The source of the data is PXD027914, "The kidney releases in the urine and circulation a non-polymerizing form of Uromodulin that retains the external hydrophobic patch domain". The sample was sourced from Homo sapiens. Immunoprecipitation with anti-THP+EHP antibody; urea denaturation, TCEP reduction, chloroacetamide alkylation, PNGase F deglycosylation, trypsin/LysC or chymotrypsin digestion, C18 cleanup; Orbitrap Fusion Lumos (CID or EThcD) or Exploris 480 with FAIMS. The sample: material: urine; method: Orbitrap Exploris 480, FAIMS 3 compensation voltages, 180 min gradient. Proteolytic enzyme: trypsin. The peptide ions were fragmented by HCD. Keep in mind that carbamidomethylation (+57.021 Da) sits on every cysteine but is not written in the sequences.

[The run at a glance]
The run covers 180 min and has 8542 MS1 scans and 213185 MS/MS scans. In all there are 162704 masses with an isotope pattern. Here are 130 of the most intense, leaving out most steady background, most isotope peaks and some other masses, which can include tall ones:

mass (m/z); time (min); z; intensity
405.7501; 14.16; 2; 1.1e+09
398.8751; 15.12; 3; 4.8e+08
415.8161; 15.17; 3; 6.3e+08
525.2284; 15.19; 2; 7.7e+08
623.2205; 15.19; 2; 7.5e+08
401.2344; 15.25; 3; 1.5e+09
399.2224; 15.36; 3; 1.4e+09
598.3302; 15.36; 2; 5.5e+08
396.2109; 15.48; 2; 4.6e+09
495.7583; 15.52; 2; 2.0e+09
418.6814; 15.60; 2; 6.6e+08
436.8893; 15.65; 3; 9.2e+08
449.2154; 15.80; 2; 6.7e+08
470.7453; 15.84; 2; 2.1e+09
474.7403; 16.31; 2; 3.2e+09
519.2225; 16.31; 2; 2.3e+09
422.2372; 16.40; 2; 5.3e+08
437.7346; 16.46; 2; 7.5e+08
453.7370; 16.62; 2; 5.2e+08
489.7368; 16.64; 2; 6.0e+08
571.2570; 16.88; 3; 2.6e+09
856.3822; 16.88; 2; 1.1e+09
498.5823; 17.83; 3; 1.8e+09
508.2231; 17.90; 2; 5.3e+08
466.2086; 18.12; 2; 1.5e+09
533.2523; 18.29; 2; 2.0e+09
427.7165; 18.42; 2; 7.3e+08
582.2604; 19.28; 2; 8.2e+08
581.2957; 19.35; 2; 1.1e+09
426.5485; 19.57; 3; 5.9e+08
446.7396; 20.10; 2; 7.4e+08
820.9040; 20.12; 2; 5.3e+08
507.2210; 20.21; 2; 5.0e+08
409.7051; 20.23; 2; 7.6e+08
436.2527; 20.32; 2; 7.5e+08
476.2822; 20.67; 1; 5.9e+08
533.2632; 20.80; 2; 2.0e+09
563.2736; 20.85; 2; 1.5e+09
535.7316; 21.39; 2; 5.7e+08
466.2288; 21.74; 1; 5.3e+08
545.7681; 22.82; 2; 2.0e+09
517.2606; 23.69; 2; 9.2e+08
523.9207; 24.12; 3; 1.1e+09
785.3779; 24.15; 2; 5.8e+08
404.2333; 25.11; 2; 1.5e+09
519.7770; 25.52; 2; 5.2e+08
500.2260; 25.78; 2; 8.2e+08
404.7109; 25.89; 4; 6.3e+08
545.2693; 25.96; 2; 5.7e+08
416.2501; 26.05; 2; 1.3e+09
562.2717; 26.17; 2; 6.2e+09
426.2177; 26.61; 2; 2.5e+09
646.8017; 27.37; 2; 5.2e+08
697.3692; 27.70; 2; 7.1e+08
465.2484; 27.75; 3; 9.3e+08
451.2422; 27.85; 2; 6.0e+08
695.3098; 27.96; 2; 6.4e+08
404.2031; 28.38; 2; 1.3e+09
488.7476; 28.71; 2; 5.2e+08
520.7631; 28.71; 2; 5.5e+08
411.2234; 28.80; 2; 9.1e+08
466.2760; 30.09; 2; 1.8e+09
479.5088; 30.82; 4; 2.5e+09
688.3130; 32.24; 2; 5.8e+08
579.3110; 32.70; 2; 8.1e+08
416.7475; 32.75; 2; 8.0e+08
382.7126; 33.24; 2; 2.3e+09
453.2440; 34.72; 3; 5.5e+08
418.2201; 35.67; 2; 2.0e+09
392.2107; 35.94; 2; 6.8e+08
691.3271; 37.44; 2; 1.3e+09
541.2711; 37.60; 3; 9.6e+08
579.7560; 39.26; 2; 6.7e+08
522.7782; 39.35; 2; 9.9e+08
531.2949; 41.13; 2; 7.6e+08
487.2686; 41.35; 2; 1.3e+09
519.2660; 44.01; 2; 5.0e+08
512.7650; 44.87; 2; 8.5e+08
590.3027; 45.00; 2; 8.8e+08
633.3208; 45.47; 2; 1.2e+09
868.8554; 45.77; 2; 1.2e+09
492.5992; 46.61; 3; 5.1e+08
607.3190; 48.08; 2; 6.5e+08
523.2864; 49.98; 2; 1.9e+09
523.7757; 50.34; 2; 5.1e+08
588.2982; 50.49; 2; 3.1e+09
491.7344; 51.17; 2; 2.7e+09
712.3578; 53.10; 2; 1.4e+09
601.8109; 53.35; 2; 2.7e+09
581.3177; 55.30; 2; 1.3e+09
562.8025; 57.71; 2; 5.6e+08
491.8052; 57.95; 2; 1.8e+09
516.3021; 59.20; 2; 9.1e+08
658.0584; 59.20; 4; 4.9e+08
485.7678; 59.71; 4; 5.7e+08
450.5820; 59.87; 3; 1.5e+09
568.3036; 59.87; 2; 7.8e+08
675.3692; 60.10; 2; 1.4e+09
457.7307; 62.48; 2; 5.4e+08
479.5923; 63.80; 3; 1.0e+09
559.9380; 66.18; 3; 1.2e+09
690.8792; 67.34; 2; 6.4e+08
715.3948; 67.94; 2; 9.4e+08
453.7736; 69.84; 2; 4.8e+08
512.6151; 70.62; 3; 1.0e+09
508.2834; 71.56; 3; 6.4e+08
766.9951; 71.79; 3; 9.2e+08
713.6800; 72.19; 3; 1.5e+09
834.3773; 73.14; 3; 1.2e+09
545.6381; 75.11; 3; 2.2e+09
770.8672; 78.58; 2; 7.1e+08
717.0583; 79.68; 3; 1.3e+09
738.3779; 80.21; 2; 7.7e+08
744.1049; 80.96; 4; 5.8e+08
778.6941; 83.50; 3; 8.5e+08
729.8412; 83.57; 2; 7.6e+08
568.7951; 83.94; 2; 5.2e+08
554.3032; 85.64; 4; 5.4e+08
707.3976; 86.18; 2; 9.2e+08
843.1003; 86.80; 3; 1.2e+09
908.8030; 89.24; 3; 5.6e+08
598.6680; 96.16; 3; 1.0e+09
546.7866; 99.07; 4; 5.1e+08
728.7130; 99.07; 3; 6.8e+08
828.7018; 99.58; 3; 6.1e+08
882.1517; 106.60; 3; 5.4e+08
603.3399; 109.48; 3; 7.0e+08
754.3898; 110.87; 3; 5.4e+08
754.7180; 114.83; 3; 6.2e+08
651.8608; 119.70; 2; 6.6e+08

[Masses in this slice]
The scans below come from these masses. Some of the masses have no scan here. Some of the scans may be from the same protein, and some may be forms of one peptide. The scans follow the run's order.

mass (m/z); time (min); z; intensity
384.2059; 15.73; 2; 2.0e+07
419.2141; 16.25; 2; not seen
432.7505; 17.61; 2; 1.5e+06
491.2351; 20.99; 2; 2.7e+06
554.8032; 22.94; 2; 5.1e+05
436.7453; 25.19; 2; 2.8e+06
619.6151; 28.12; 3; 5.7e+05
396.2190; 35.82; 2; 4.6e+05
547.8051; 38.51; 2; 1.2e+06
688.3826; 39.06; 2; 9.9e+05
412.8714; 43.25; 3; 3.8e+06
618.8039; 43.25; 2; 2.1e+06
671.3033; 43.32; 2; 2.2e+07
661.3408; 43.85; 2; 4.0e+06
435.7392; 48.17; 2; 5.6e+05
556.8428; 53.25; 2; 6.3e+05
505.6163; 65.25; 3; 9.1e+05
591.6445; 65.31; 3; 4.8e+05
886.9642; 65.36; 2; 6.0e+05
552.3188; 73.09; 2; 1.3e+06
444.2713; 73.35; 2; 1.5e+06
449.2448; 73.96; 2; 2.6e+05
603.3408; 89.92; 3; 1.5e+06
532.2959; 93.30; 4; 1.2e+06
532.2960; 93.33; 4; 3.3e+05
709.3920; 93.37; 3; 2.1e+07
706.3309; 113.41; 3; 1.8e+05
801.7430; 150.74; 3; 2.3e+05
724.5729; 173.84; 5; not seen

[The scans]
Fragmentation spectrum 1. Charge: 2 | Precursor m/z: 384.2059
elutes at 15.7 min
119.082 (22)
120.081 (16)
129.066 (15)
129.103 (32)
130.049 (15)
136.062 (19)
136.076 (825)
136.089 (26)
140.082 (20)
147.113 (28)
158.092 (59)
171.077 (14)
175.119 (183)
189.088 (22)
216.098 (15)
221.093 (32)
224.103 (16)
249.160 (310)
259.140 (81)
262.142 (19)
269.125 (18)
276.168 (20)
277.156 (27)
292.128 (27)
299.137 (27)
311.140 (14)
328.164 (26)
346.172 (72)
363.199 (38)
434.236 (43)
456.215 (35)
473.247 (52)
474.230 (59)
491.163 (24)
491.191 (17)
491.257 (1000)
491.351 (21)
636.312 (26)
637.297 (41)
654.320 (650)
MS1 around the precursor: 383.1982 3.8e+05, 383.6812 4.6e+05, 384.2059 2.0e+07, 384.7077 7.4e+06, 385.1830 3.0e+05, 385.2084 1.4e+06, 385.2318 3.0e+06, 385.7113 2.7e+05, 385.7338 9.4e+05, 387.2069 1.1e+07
Marked peaks: 175.119 [y(1)]; 276.168 [y(2)]; 363.199 [y(3)]; 434.236 [y(4)]; 491.257 [y(5)]; 654.320 [y(6)]; 277.156 [b(2)]; 158.092 [y(1)-NH3]; 346.172 [y(3)-NH3]; 473.247 [y(5)-H2O]; 636.312 [y(6)-H2O]; 637.297 [y(6)-NH3]; 474.230 [b(5)-H2O]; 249.160 [a(2)]; 129.066 [internal-GA]; 171.077 [internal-ST-H2O]; 189.088 [internal-ST]; 216.098 [internal-GAS]; 221.093 [internal-YG]; 292.128 [internal-YGA]; 136.076 [Imm-Y]
Shortlist:
* IYGASTR (99%)

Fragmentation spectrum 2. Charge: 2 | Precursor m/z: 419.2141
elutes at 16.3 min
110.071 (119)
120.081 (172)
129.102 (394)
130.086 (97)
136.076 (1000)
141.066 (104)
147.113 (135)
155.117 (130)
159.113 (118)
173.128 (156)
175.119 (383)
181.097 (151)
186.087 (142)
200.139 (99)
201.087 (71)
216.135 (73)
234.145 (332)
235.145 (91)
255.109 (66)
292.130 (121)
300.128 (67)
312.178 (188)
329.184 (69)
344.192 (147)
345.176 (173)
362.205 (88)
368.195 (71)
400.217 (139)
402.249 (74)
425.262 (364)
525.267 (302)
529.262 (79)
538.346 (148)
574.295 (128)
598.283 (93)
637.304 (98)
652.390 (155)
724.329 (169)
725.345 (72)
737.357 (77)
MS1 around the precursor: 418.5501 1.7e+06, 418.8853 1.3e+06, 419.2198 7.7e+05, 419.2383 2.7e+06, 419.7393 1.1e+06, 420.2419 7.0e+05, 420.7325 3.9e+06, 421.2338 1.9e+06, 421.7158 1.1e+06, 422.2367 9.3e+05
Marked peaks: 175.119 [y(1)]; 637.304 [y(5)]; 724.329 [y(6)]; 173.128 [a(2)]; 120.081 [Imm-F]
Shortlist:
* LSNFNSR (60%)

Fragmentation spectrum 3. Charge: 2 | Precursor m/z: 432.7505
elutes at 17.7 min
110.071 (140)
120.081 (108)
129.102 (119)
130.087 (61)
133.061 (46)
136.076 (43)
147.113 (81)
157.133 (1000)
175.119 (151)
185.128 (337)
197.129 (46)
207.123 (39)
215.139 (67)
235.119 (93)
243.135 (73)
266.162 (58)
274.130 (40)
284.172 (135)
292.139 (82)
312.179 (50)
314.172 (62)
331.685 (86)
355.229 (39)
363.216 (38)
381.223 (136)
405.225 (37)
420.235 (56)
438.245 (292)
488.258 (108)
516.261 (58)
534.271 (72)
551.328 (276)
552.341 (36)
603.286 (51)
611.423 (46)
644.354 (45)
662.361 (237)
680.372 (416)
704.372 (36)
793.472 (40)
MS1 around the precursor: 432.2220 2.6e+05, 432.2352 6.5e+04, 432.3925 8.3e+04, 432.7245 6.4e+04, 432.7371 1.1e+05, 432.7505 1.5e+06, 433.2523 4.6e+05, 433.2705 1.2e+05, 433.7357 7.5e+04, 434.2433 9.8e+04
Marked peaks: 147.113 [y(1)]; 284.172 [y(2)]; 381.223 [y(3)]; 438.245 [y(4)]; 551.328 [y(5)]; 680.372 [y(6)]; 185.128 [b(2)]; 314.172 [b(3)]; 129.102 [y(1)-H2O]; 130.087 [y(1)-NH3]; 266.162 [y(2)-H2O]; 363.216 [y(3)-H2O]; 420.235 [y(4)-H2O]; 662.361 [y(6)-H2O]; 331.685 [y(6)-H2O(2+)]; 157.133 [a(2)]; 207.123 [internal-PH-CO]; 215.139 [internal-LE-CO]; 235.119 [internal-PH]; 243.135 [internal-LE]; 292.139 [internal-GPH]; 405.225 [internal-LGPH]; 110.071 [Imm-H]
Shortlist:
* ALELGPHK (99%)

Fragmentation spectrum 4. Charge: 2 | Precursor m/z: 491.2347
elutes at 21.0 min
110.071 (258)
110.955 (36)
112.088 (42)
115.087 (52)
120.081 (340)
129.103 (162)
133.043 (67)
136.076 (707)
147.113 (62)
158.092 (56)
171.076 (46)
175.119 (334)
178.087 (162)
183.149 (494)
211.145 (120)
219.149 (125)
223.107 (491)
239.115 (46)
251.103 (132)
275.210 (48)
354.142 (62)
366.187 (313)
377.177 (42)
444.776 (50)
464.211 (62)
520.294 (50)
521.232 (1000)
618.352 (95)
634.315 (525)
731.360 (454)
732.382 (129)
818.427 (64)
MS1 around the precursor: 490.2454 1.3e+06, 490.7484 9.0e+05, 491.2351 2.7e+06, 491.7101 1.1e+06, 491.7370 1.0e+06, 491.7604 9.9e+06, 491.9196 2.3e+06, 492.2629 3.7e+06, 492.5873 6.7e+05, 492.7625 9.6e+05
Marked peaks: 175.119 [y(1)]; 377.177 [y(3)]; 464.211 [y(4)]; 521.232 [y(5)]; 634.315 [y(6)]; 731.360 [y(7)]; 366.187 [y(7)(2+)]; 251.103 [b(2)]; 158.092 [y(1)-NH3]; 223.107 [a(2)]; 183.149 [internal-PL-CO]; 211.145 [internal-PL]; 112.088 [Imm-R-NH3]; 136.076 [Imm-Y]
Shortlist:
* YSPLGSSDR (99%)

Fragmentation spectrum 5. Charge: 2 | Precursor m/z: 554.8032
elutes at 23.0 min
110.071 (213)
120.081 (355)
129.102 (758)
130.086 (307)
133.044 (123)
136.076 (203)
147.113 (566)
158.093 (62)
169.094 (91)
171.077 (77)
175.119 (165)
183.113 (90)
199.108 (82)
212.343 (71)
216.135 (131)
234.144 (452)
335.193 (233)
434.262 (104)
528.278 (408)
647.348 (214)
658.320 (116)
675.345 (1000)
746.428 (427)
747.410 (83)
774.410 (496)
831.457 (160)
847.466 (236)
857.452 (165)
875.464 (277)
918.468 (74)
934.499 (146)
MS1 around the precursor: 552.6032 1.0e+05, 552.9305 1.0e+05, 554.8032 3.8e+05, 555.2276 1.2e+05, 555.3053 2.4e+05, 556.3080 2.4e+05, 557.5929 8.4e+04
Marked peaks: 147.113 [y(1)]; 234.144 [y(2)]; 335.193 [y(3)]; 434.262 [y(4)]; 528.278 [b(4)]; 675.345 [b(5)]; 774.410 [b(6)]; 875.464 [b(7)]; 129.102 [y(1)-H2O]; 130.086 [y(1)-NH3]; 216.135 [y(2)-H2O]; 934.499 [y(8)-H2O]; 658.320 [b(5)-NH3]; 857.452 [b(7)-H2O]; 647.348 [a(5)]; 847.466 [a(7)]; 120.081 [Imm-F]
Shortlist:
* REELFVTSK (99%)

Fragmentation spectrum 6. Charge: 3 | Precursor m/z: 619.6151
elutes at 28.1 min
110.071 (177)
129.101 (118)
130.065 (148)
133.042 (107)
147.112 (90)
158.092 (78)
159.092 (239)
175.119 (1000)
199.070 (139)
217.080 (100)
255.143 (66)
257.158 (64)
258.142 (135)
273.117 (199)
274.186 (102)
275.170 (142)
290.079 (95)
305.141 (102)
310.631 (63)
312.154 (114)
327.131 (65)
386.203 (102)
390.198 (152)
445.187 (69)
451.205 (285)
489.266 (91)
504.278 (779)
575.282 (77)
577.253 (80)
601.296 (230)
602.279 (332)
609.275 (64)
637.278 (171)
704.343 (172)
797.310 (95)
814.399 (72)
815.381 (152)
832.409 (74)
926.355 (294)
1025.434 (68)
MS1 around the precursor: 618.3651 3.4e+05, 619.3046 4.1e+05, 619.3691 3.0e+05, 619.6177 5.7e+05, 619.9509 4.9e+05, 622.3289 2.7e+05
Marked peaks: 147.112 [y(1)]; 275.170 [y(2)]; 390.198 [y(3)]; 489.266 [y(4)]; 832.409 [y(7)]; 451.205 [b(4)]; 637.278 [b(5)]; 797.310 [b(6)]; 926.355 [b(7)]; 1025.434 [b(8)]; 577.253 [b(9)(2+)]; 129.101 [y(1)-H2O]; 257.158 [y(2)-H2O]; 258.142 [y(2)-NH3]; 814.399 [y(7)-H2O]; 815.381 [y(7)-NH3]; 602.279 [y(10)-NH3(2+)]; 305.141 [b(3)-H2O]; 310.631 [b(5)-NH3(2+)]; 290.079 [internal-CE]; 110.071 [Imm-H]; 133.042 [Imm-C(cam)]; 159.092 [Imm-W]
Shortlist:
* HGQQWCEVQSQVDQK (99%)

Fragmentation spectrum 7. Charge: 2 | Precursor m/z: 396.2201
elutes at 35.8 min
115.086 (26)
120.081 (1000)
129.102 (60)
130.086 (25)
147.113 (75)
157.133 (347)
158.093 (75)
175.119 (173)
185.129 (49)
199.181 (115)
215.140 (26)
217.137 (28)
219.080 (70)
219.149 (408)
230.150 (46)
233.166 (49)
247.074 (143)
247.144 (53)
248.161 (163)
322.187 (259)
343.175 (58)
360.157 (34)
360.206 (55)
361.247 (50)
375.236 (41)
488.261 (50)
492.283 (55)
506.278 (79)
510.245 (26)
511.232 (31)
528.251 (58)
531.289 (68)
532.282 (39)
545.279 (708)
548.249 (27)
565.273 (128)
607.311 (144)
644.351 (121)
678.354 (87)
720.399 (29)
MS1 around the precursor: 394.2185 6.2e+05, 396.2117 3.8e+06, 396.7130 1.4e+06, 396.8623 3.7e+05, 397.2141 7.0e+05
Marked peaks: 147.113 [y(1)]; 248.161 [y(2)]; 361.247 [y(3)]; 492.283 [y(4)]; 607.311 [y(5)]; 720.399 [y(6)]; 185.129 [b(2)]; 129.102 [y(1)-H2O]; 130.086 [y(1)-NH3]; 230.150 [y(2)-H2O]; 157.133 [a(2)]
Shortlist:
* ALDMLTK (99%)

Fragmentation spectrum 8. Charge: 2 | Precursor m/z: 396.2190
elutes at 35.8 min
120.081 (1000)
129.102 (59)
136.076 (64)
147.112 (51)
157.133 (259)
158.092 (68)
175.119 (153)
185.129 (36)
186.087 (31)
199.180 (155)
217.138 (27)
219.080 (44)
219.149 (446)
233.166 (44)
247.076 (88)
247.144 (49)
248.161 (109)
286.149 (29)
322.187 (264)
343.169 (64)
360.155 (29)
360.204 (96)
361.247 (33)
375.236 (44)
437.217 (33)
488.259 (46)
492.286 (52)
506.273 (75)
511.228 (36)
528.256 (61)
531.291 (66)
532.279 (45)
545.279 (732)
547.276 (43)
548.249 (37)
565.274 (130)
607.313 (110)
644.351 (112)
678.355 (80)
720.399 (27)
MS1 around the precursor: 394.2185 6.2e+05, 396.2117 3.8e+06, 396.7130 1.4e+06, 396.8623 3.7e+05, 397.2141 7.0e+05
Same precursor as scan 7 and at about the same time. Recurring here: scan 7's b(2), y(1), y(2), y(3), y(4), y(5) and y(6).
Marked peaks: 147.112 [y(1)]; 248.161 [y(2)]; 361.247 [y(3)]; 492.286 [y(4)]; 607.313 [y(5)]; 720.399 [y(6)]; 185.129 [b(2)]; 129.102 [y(1)-H2O]; 157.133 [a(2)]
Shortlist:
* ALDMLTK (90%)

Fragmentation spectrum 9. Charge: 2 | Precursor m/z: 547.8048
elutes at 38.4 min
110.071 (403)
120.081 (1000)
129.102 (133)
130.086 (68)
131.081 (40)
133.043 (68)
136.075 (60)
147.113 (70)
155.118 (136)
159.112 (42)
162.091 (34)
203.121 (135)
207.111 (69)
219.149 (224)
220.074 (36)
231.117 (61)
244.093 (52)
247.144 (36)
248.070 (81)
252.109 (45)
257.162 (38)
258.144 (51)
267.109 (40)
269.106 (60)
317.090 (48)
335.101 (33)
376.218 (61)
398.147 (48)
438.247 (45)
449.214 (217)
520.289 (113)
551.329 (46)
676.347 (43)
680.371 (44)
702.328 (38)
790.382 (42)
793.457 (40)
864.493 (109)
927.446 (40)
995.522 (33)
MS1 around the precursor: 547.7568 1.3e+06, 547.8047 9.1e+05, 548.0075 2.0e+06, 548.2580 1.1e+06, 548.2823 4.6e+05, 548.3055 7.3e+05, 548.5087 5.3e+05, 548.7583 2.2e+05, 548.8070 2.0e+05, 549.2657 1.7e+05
Relative to scan 3, the neutral mass is about 230.11 Da heavier. Recurring here: scan 3's y(1), y(4), y(5) and y(6).
Marked peaks: 147.113 [y(1)]; 438.247 [y(4)]; 551.329 [y(5)]; 680.371 [y(6)]; 793.457 [y(7)]; 864.493 [y(8)]; 231.117 [b(2)]; 129.102 [y(1)-H2O]; 130.086 [y(1)-NH3]; 203.121 [a(2)]; 110.071 [Imm-H]
Shortlist:
* VMALELGPHK (99%)

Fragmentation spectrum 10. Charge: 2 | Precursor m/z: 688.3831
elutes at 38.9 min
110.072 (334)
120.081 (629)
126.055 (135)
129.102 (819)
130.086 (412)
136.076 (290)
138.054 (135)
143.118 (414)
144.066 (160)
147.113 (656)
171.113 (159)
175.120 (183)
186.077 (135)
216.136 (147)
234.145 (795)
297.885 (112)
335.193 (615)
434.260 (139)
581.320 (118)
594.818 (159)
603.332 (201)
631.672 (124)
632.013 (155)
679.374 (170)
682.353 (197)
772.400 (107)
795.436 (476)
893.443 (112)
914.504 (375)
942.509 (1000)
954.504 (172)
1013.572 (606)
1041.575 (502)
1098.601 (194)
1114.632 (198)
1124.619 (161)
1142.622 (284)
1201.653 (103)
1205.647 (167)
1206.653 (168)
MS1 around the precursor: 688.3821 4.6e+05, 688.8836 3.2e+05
Relative to scan 5, the neutral mass is about 267.16 Da heavier. Shared peaks include scan 5's y(1), y(2), y(3) and y(4). Moved by the same mass: that scan's b(4) to 795.436 (b(7) here), b(5) to 942.509 (b(8) here), b(6) to 1041.575 (b(9) here), b(7) to 1142.622 (b(10) here).
Marked peaks: 147.113 [y(1)]; 234.145 [y(2)]; 335.193 [y(3)]; 434.260 [y(4)]; 1205.647 [y(10)]; 603.332 [y(10)(2+)]; 171.113 [b(2)]; 682.353 [b(6)]; 795.436 [b(7)]; 942.509 [b(8)]; 1041.575 [b(9)]; 1142.622 [b(10)]; 129.102 [y(1)-H2O]; 130.086 [y(1)-NH3]; 216.136 [y(2)-H2O]; 594.818 [y(10)-NH3(2+)]; 1124.619 [b(10)-H2O]; 143.118 [a(2)]; 914.504 [a(8)]; 1013.572 [a(9)]; 1114.632 [a(10)]; 679.374 [prec-H2O(2+)]; 772.400 [internal-PREELF]; 120.081 [Imm-F]; 1206.653 [y(10) 13C]
Shortlist:
* AVPREELFVTSK (99%)

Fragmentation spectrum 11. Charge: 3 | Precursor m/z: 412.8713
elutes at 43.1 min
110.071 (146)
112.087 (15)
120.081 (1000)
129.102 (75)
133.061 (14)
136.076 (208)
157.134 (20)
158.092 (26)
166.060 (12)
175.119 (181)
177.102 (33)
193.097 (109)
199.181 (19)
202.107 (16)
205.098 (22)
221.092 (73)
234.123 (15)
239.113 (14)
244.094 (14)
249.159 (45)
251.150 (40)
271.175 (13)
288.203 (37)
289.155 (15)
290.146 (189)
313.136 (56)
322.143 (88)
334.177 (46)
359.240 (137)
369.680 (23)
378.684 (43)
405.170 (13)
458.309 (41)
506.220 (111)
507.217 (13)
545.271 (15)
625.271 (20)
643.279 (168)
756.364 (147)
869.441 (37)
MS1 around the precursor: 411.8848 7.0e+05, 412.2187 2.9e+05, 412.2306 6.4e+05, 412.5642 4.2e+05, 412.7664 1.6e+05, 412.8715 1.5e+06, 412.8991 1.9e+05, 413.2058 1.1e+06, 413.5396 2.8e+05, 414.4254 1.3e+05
Marked peaks: 175.119 [y(1)]; 290.146 [y(2)]; 405.170 [y(3)]; 506.220 [y(4)]; 643.279 [y(5)]; 322.143 [y(5)(2+)]; 756.364 [y(6)]; 378.684 [y(6)(2+)]; 869.441 [y(7)]; 545.271 [y(9)(2+)]; 205.098 [b(2)]; 158.092 [y(1)-NH3]; 625.271 [y(5)-H2O]; 313.136 [y(5)-H2O(2+)]; 369.680 [y(6)-H2O(2+)]; 177.102 [a(2)]; 193.097 [internal-GY-CO]; 221.092 [internal-GY]; 239.113 [internal-HT]; 251.150 [internal-LH]; 334.177 [internal-GYI]; 110.071 [Imm-H]; 112.087 [Imm-R-NH3]; 120.081 [Imm-F]; 136.076 [Imm-Y]
Shortlist:
* FGYILHTDN[+0.9840]R (99%)

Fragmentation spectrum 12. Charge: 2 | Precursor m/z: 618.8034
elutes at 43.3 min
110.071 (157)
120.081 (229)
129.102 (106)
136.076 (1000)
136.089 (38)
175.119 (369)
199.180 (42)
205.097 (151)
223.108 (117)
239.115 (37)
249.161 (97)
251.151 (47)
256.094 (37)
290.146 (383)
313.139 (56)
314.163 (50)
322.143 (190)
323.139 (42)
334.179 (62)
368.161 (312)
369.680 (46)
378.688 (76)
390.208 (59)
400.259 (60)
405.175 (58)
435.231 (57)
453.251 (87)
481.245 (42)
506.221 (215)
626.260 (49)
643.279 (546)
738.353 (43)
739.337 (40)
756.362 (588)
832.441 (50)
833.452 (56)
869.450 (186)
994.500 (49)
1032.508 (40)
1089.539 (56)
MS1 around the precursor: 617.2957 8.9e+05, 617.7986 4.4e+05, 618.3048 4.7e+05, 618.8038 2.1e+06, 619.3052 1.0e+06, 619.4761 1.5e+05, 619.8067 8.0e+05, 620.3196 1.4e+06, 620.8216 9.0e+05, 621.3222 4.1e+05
The same neutral mass as scan 11, in a different charge state and at about the same time. The peaks in common include that scan's y(2), y(3), y(4), y(5), y(5)(2+), y(6), y(6)(2+) and y(7).
Marked peaks: 175.119 [y(1)]; 290.146 [y(2)]; 405.175 [y(3)]; 506.221 [y(4)]; 643.279 [y(5)]; 322.143 [y(5)(2+)]; 756.362 [y(6)]; 378.688 [y(6)(2+)]; 869.450 [y(7)]; 435.231 [y(7)(2+)]; 1032.508 [y(8)]; 1089.539 [y(9)]; 205.097 [b(2)]; 368.161 [b(3)]; 481.245 [b(4)]; 832.441 [b(7)]; 626.260 [y(5)-NH3]; 313.139 [y(5)-H2O(2+)]; 738.353 [y(6)-H2O]; 739.337 [y(6)-NH3]; 369.680 [y(6)-H2O(2+)]; 453.251 [a(4)]; 239.115 [internal-HT]; 251.151 [internal-LH]; 334.179 [internal-GYI]; 110.071 [Imm-H]; 120.081 [Imm-F]; 136.076 [Imm-Y]
Shortlist:
* FGYILHTDN[+0.9840]R (99%)

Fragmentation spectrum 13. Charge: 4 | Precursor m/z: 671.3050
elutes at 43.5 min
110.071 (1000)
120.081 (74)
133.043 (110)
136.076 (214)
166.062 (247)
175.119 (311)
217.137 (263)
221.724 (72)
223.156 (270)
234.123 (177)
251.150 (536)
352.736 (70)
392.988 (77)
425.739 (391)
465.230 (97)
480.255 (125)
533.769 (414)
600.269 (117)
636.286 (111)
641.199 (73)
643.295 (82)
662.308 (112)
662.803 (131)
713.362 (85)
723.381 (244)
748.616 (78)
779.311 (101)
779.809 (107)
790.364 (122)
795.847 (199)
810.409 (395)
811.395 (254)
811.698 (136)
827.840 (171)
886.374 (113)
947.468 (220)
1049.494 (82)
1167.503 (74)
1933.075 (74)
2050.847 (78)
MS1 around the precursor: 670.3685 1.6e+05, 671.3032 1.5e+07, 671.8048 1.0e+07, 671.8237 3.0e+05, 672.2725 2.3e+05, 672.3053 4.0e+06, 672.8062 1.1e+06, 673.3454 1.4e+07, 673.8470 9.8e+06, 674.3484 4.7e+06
Marked peaks: 175.119 [y(1)]; 480.255 [y(4)]; 723.381 [y(7)]; 810.409 [y(8)]; 947.468 [y(9)]; 251.150 [b(2)]; 713.362 [b(6)]; 465.230 [y(9)-H2O(2+)]; 223.156 [a(2)]; 110.071 [Imm-H]; 120.081 [Imm-F]; 136.076 [Imm-Y]
Shortlist:
* LHLEGYHGTAGDSM[+15.9949]SYHSGSVFSAR (90%)

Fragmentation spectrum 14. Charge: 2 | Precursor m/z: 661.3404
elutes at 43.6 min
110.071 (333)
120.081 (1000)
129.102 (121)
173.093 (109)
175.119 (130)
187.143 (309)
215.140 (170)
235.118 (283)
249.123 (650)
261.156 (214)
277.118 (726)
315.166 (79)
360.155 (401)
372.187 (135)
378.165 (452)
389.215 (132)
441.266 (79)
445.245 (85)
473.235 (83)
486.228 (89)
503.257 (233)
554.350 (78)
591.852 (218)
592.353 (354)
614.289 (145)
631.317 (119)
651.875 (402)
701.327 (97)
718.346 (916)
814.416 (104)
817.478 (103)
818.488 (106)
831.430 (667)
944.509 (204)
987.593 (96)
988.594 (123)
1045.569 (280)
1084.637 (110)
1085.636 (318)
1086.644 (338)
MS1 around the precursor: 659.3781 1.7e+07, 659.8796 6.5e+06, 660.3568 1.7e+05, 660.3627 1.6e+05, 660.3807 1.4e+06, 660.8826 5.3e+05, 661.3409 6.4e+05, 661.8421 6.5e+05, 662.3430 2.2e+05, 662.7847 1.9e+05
Marked peaks: 261.156 [y(3)]; 389.215 [y(4)]; 503.257 [y(5)]; 631.317 [y(6)]; 718.346 [y(7)]; 831.430 [y(8)]; 944.509 [y(9)]; 1045.569 [y(10)]; 277.118 [b(2)]; 378.165 [b(3)]; 129.102 [y(1)-H2O]; 372.187 [y(4)-NH3]; 486.228 [y(5)-NH3]; 614.289 [y(6)-NH3]; 701.327 [y(7)-NH3]; 360.155 [b(3)-H2O]; 473.235 [b(4)-H2O]; 249.123 [a(2)]; 187.143 [internal-TL-CO]; 215.140 [internal-TL]; 120.081 [Imm-F]
Shortlist:
* FETLLSQNQGGK (99%)

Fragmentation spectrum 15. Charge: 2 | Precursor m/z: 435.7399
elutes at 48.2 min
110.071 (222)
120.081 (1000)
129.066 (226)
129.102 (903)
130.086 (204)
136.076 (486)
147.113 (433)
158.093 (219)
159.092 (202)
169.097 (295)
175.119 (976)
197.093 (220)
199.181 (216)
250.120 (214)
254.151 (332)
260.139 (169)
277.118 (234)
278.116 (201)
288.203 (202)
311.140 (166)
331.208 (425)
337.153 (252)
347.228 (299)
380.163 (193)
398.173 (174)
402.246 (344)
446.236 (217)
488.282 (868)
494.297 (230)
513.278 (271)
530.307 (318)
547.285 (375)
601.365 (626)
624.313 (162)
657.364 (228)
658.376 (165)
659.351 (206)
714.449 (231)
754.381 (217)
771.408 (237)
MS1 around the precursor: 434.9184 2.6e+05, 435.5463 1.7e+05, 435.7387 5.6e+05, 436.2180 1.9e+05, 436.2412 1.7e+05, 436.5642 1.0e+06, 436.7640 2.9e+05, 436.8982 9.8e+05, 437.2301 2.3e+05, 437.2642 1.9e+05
Marked peaks: 147.113 [y(1)]; 347.228 [y(3)]; 494.297 [y(4)]; 657.364 [y(5)]; 771.408 [y(6)]; 129.102 [y(1)-H2O]; 130.086 [y(1)-NH3]; 754.381 [y(6)-NH3]; 197.093 [b(2)-NH3]; 380.163 [internal-YFS-H2O]; 398.173 [internal-YFS]; 120.081 [Imm-F]; 136.076 [Imm-Y]
Shortlist:
* VNYFSIK (99%)

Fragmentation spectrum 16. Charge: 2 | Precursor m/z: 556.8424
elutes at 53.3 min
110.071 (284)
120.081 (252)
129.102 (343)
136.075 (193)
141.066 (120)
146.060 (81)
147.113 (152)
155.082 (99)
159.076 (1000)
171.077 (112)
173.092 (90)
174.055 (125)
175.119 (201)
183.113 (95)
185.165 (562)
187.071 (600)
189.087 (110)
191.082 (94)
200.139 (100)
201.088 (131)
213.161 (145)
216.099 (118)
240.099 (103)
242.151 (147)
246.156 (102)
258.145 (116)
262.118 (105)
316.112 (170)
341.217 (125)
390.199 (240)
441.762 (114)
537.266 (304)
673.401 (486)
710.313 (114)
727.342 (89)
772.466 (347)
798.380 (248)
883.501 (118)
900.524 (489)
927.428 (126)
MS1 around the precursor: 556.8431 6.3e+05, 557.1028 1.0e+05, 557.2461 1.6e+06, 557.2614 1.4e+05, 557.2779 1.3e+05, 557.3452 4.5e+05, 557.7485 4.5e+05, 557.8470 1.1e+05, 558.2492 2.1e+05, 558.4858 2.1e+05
Marked peaks: 175.119 [y(1)]; 246.156 [y(2)]; 673.401 [y(6)]; 772.466 [y(7)]; 900.524 [y(8)]; 213.161 [b(2)]; 341.217 [b(3)]; 883.501 [y(8)-NH3]; 441.762 [y(8)-H2O(2+)]; 185.165 [a(2)]
Shortlist:
* VIQVSQIVAR (99%)

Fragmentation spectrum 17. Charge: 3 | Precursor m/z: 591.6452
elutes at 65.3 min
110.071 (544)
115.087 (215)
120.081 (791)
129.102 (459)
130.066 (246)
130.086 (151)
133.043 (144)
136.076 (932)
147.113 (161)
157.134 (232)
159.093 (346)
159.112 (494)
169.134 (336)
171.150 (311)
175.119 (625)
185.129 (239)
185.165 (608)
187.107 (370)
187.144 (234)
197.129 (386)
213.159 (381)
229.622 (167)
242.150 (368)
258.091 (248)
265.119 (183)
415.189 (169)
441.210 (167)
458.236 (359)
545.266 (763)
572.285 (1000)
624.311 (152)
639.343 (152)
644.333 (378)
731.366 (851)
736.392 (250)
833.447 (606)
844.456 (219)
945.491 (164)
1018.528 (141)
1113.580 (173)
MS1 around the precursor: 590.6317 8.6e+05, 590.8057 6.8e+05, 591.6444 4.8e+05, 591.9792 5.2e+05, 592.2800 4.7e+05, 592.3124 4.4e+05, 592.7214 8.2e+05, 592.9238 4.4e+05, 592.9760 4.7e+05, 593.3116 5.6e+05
Marked peaks: 175.119 [y(1)]; 458.236 [y(4)]; 229.622 [y(4)(2+)]; 545.266 [y(5)]; 644.333 [y(6)]; 731.366 [y(7)]; 844.456 [y(8)]; 945.491 [y(9)]; 1113.580 [y(11)]; 213.159 [b(2)]; 441.210 [y(4)-NH3]; 185.165 [a(2)]
Shortlist:
* IVMTQSPATLSVSPGER (99%)

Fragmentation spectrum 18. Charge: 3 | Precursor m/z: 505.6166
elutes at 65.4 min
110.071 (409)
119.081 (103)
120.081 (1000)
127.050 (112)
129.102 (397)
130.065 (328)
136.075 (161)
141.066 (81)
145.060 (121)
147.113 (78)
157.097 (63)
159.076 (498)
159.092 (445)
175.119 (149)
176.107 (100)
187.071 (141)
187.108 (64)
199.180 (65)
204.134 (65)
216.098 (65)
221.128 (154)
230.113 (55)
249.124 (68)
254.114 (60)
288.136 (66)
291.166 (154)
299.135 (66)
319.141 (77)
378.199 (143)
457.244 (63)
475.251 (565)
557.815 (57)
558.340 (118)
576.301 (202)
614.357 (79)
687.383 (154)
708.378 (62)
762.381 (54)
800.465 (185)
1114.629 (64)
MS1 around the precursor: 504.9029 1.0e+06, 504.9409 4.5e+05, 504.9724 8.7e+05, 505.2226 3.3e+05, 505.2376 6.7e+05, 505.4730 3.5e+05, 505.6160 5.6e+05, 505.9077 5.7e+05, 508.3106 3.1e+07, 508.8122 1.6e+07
Marked peaks: 175.119 [y(1)]; 558.340 [y(5)]; 687.383 [y(6)]; 800.465 [y(7)]; 1114.629 [y(10)]; 557.815 [y(10)(2+)]; 614.357 [y(11)(2+)]; 708.378 [y(13)(2+)]; 157.097 [b(2)]; 288.136 [b(3)]; 129.102 [a(2)]
Shortlist:
* VGMLGEKLEAAIQR (99%)
Looks chimeric with: DASGATFTWTPSSGK/3 at m/z 504.90, with 147.113 [y(1)]; 187.071 [b(2)]; 204.134 [y(2)]; 291.166 [y(3)]; 378.199 [y(4)]; 475.251 [y(5)]; 576.301 [y(6)]; 762.381 [y(7)]

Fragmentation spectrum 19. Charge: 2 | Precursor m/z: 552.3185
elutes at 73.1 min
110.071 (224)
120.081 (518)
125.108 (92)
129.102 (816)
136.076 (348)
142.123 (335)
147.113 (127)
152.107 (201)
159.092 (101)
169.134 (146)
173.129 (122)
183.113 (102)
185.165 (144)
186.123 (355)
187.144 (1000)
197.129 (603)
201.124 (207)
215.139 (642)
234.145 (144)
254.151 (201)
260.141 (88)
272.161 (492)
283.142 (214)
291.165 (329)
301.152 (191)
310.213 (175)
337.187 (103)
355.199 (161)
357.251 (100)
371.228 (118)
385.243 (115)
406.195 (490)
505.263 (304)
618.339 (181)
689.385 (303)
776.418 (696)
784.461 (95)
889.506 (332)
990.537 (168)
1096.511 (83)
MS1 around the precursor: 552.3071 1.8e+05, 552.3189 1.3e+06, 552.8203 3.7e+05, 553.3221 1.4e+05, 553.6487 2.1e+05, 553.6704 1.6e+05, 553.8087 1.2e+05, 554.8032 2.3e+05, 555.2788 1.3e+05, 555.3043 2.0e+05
Marked peaks: 234.145 [y(2)]; 291.165 [y(3)]; 406.195 [y(4)]; 505.263 [y(5)]; 618.339 [y(6)]; 689.385 [y(7)]; 776.418 [y(8)]; 889.506 [y(9)]; 990.537 [y(10)]; 215.139 [b(2)]; 197.129 [b(2)-H2O]; 310.213 [b(3)-H2O]; 187.144 [a(2)]; 173.129 [internal-LS-CO]; 183.113 [internal-LS-H2O]; 186.123 [internal-GK]; 201.124 [internal-LS]; 254.151 [internal-LSA-H2O]; 272.161 [internal-LSA]; 301.152 [internal-DGK]; 371.228 [internal-SALV]; 385.243 [internal-LSAL]
Shortlist:
* LTLSALVDGKS (99%)

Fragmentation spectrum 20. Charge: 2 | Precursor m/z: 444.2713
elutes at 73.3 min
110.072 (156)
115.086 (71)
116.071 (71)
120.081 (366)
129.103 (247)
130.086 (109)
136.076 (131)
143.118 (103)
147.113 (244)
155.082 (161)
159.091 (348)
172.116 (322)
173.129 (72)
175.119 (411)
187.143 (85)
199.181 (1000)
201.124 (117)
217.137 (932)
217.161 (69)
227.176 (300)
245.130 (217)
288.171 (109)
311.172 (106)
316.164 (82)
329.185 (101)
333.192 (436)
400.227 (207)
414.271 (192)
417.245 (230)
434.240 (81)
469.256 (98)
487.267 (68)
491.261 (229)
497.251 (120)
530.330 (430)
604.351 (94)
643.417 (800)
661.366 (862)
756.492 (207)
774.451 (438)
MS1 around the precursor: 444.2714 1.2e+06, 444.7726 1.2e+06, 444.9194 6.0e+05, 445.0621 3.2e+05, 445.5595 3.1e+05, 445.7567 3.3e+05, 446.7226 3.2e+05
Marked peaks: 147.113 [y(1)]; 333.192 [y(2)]; 434.240 [y(3)]; 491.261 [y(4)]; 604.351 [y(5)]; 661.366 [y(6)]; 774.451 [y(7)]; 227.176 [b(2)]; 129.103 [y(1)-H2O]; 130.086 [y(1)-NH3]; 316.164 [y(2)-NH3]; 199.181 [a(2)]; 329.185 [internal-GLGT]; 159.091 [Imm-W]
Shortlist:
* LIGLGTWK (80%)
* ILGLGTWK (20%)

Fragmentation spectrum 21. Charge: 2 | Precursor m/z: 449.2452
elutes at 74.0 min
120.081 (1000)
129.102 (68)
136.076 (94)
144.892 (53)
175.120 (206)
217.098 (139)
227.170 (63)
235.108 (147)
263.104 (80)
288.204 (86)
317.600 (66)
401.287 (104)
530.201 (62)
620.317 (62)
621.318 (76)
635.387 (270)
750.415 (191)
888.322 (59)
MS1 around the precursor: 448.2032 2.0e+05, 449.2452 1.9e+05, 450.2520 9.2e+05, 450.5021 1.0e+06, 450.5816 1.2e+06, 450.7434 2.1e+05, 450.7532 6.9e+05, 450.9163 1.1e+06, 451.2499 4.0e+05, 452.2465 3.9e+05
Marked peaks: 175.120 [y(1)]; 288.204 [y(2)]; 401.287 [y(3)]; 635.387 [y(5)]; 750.415 [y(6)]; 263.104 [b(2)]; 235.108 [a(2)]; 120.081 [Imm-F]
Shortlist:
* FDSFLLR (99%)

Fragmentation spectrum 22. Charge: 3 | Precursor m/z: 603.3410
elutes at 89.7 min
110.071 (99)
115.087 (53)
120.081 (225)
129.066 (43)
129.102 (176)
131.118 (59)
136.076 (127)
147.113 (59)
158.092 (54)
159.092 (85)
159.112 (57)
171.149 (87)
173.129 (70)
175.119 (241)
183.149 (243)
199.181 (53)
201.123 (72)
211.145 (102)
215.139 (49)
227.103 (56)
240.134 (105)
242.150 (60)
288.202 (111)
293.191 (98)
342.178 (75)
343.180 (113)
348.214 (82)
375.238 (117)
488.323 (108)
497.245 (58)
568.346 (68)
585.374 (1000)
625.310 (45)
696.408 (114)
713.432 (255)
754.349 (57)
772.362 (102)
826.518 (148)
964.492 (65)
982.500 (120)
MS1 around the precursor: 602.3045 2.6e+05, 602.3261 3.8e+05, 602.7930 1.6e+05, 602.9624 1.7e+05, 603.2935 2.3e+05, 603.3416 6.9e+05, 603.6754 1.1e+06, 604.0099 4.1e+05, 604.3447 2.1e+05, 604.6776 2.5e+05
Marked peaks: 175.119 [y(1)]; 288.202 [y(2)]; 375.238 [y(3)]; 488.323 [y(4)]; 585.374 [y(5)]; 293.191 [y(5)(2+)]; 713.432 [y(6)]; 826.518 [y(7)]; 772.362 [b(6)]; 982.500 [b(8)]; 158.092 [y(1)-NH3]; 568.346 [y(5)-NH3]; 696.408 [y(6)-NH3]; 348.214 [y(6)-H2O(2+)]; 240.134 [b(2)-H2O]; 497.245 [b(4)-H2O]; 625.310 [b(5)-H2O]; 754.349 [b(6)-H2O]; 964.492 [b(8)-H2O]; 173.129 [internal-LS-CO]; 183.149 [internal-PL-CO]; 201.123 [internal-LS]; 211.145 [internal-PL]; 227.103 [internal-EP]; 242.150 [internal-LQ]; 159.092 [Imm-W]
Shortlist:
* EKWAQEPLLQPLSLR (99%)

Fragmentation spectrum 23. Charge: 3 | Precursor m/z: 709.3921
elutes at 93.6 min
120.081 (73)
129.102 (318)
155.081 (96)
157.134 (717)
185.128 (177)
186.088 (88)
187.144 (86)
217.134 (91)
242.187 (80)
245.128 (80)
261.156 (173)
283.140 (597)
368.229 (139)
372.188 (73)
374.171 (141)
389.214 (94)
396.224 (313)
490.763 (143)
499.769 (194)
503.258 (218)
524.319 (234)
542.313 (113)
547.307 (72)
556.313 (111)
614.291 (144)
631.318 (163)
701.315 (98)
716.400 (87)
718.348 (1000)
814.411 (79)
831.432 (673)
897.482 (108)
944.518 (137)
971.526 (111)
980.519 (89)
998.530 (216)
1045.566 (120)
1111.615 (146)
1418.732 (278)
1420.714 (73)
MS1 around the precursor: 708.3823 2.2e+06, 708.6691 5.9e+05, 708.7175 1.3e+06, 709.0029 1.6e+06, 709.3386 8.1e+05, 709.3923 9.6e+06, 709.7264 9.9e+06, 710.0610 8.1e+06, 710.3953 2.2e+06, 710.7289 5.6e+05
Compared with scan 14, this peptide measures about 804.49 Da heavier. Shared peaks include that scan's y(3), y(4), y(5), y(6), y(7), y(8), y(9) and y(10).
Marked peaks: 261.156 [y(3)]; 389.214 [y(4)]; 503.258 [y(5)]; 631.318 [y(6)]; 718.348 [y(7)]; 831.432 [y(8)]; 944.518 [y(9)]; 1045.566 [y(10)]; 1418.732 [y(13)]; 971.526 [y(18)(2+)]; 185.128 [b(2)]; 129.102 [y(1)-H2O]; 372.188 [y(4)-NH3]; 614.291 [y(6)-NH3]; 814.411 [y(8)-NH3]; 157.134 [a(2)]; 155.081 [internal-PG]; 186.088 [internal-GQ]; 217.134 [internal-PF-CO]; 242.187 [internal-LK]; 245.128 [internal-PF]; 283.140 [internal-PGQ]; 374.171 [internal-PFE]; 396.224 [internal-LPGQ]; 524.319 [internal-PGQLK]; 120.081 [Imm-F]
Shortlist:
* ALPGQLKPFETLLSQNQGGK (99%)

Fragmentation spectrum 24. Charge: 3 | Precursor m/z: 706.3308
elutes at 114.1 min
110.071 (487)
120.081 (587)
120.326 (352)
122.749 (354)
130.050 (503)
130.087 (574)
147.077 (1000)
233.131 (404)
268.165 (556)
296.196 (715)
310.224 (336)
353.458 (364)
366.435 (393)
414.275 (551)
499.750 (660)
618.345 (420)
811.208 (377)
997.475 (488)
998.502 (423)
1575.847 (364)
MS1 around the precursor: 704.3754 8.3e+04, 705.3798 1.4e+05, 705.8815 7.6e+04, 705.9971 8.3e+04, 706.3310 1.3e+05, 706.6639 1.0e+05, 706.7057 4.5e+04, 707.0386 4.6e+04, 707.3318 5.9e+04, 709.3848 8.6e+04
Marked peaks: -
Shortlist: no reliable match

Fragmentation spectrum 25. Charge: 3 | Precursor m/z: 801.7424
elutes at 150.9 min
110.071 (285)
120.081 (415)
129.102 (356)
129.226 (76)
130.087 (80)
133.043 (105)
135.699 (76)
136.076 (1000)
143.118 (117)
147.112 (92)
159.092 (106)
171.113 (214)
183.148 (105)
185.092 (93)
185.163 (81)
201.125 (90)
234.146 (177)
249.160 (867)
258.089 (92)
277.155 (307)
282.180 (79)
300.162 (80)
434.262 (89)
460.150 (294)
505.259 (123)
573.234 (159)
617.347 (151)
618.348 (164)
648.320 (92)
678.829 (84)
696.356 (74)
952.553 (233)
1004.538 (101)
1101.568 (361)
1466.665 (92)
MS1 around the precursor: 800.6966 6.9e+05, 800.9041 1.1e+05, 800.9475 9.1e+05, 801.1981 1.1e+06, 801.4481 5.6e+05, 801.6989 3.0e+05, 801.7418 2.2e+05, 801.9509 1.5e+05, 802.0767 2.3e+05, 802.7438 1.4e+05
Marked peaks: 147.112 [y(1)]; 234.146 [y(2)]; 505.259 [y(5)]; 618.348 [y(6)]; 1004.538 [y(10)]; 1101.568 [y(11)]; 171.113 [b(2)]; 129.102 [y(1)-H2O]; 130.087 [y(1)-NH3]; 143.118 [a(2)]; 460.150 [internal-PCSD]; 573.234 [internal-PCSDL]; 120.081 [Imm-F]; 133.043 [Imm-C(cam)]
Shortlist:
* AVAFDLIPCSDLPSLDAIGDVSK (90%)

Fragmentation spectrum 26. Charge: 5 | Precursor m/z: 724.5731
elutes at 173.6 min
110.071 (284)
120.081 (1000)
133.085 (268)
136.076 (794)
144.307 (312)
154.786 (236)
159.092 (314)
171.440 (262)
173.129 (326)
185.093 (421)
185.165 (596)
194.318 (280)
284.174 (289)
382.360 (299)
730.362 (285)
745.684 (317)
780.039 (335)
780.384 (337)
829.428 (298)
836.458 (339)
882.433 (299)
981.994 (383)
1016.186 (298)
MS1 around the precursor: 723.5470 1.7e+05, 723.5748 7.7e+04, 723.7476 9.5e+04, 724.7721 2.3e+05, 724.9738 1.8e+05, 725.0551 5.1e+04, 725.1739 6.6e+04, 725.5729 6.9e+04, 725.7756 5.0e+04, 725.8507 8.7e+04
Marked peaks: -
Shortlist: unidentified

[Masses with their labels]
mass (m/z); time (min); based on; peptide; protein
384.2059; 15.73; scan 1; IYGASTR; IGKV3-15 (or a close relative)
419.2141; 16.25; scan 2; LSNFNSR (uncertain); AKR1A1, if the peptide is right
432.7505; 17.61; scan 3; ALELGPHK; DCXR
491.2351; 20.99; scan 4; YSPLGSSDR; AKR1A1
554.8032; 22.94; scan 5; REELFVTSK; AKR1A1
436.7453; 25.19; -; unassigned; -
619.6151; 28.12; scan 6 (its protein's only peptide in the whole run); HGQQWCEVQSQVDQK; ULBP3 (rests on one peptide)
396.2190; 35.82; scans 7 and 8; ALDMLTK; DCXR (or a close relative)
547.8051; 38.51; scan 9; VMALELGPHK; DCXR
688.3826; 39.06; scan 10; AVPREELFVTSK; AKR1A1
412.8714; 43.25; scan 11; FGYILHTDN[+0.9840]R; MASP1
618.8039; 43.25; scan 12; FGYILHTDN[+0.9840]R; MASP1
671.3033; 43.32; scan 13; LHLEGYHGTAGDSM[+15.9949]SYHSGSVFSAR; TNXB
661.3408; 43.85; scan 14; FETLLSQNQGGK; GSTP1
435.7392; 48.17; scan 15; VNYFSIK; MSN
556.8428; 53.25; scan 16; VIQVSQIVAR; DCXR
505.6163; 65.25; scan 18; VGMLGEKLEAAIQR; C16orf89
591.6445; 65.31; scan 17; IVMTQSPATLSVSPGER; IGKV3-15 (or a close relative)
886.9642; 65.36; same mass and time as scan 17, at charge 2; IVMTQSPATLSVSPGER; IGKV3-15 (or a close relative)
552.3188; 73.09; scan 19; LTLSALVDGKS; VDAC2
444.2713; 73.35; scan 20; LIGLGTWK (I or L uncertain); AKR1A1 (or a close relative)
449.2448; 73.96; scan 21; FDSFLLR; TNXB (or a close relative)
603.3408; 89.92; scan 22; EKWAQEPLLQPLSLR; C16orf89
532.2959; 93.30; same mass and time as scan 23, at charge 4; ALPGQLKPFETLLSQNQGGK; GSTP1
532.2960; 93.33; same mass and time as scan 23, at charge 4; ALPGQLKPFETLLSQNQGGK; GSTP1
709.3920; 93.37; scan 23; ALPGQLKPFETLLSQNQGGK; GSTP1
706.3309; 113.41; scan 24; unassigned; -
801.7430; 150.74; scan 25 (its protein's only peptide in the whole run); AVAFDLIPCSDLPSLDAIGDVSK; UPK3A (rests on one peptide)
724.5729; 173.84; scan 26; unassigned; -

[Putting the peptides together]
- Scans 1 and 17: 2 peptides of Immunoglobulin kappa variable 3-15 (IGKV3-15, P01624). These scans cover residues 22-38 and 68-74 of its 115 residues. Each could also come from a close relative.
- Scans 3, 7, 8, 9 and 16: 4 peptides of L-xylulose reductase (DCXR, Q7Z4W1). These scans cover residues 111-120 and 155-171 of its 244 residues. 1 of the peptides could also come from a close relative.
- Scans 4, 5, 10 and 20: 4 peptides of Aldo-keto reductase family 1 member A1 (AKR1A1, P14550). These scans cover residues 16-23, 69-80 and 210-218 of its 325 residues. 1 of the peptides could also come from a close relative. Scan 2 may belong here too.
- Scans 13 and 21: 2 peptides of Tenascin-X (TNXB, P22105). These scans cover residues 3682-3688 and 4147-4171 of its 4244 residues. 1 of the peptides could also come from a close relative.
- Scans 14 and 23: 2 peptides of Glutathione S-transferase P (GSTP1, P09211). These scans cover residues 122-141 of its 210 residues.
- Scans 18 and 22: 2 peptides of UPF0764 protein C16orf89 (C16orf89, Q6UX73). These scans cover residues 77-105 of its 402 residues.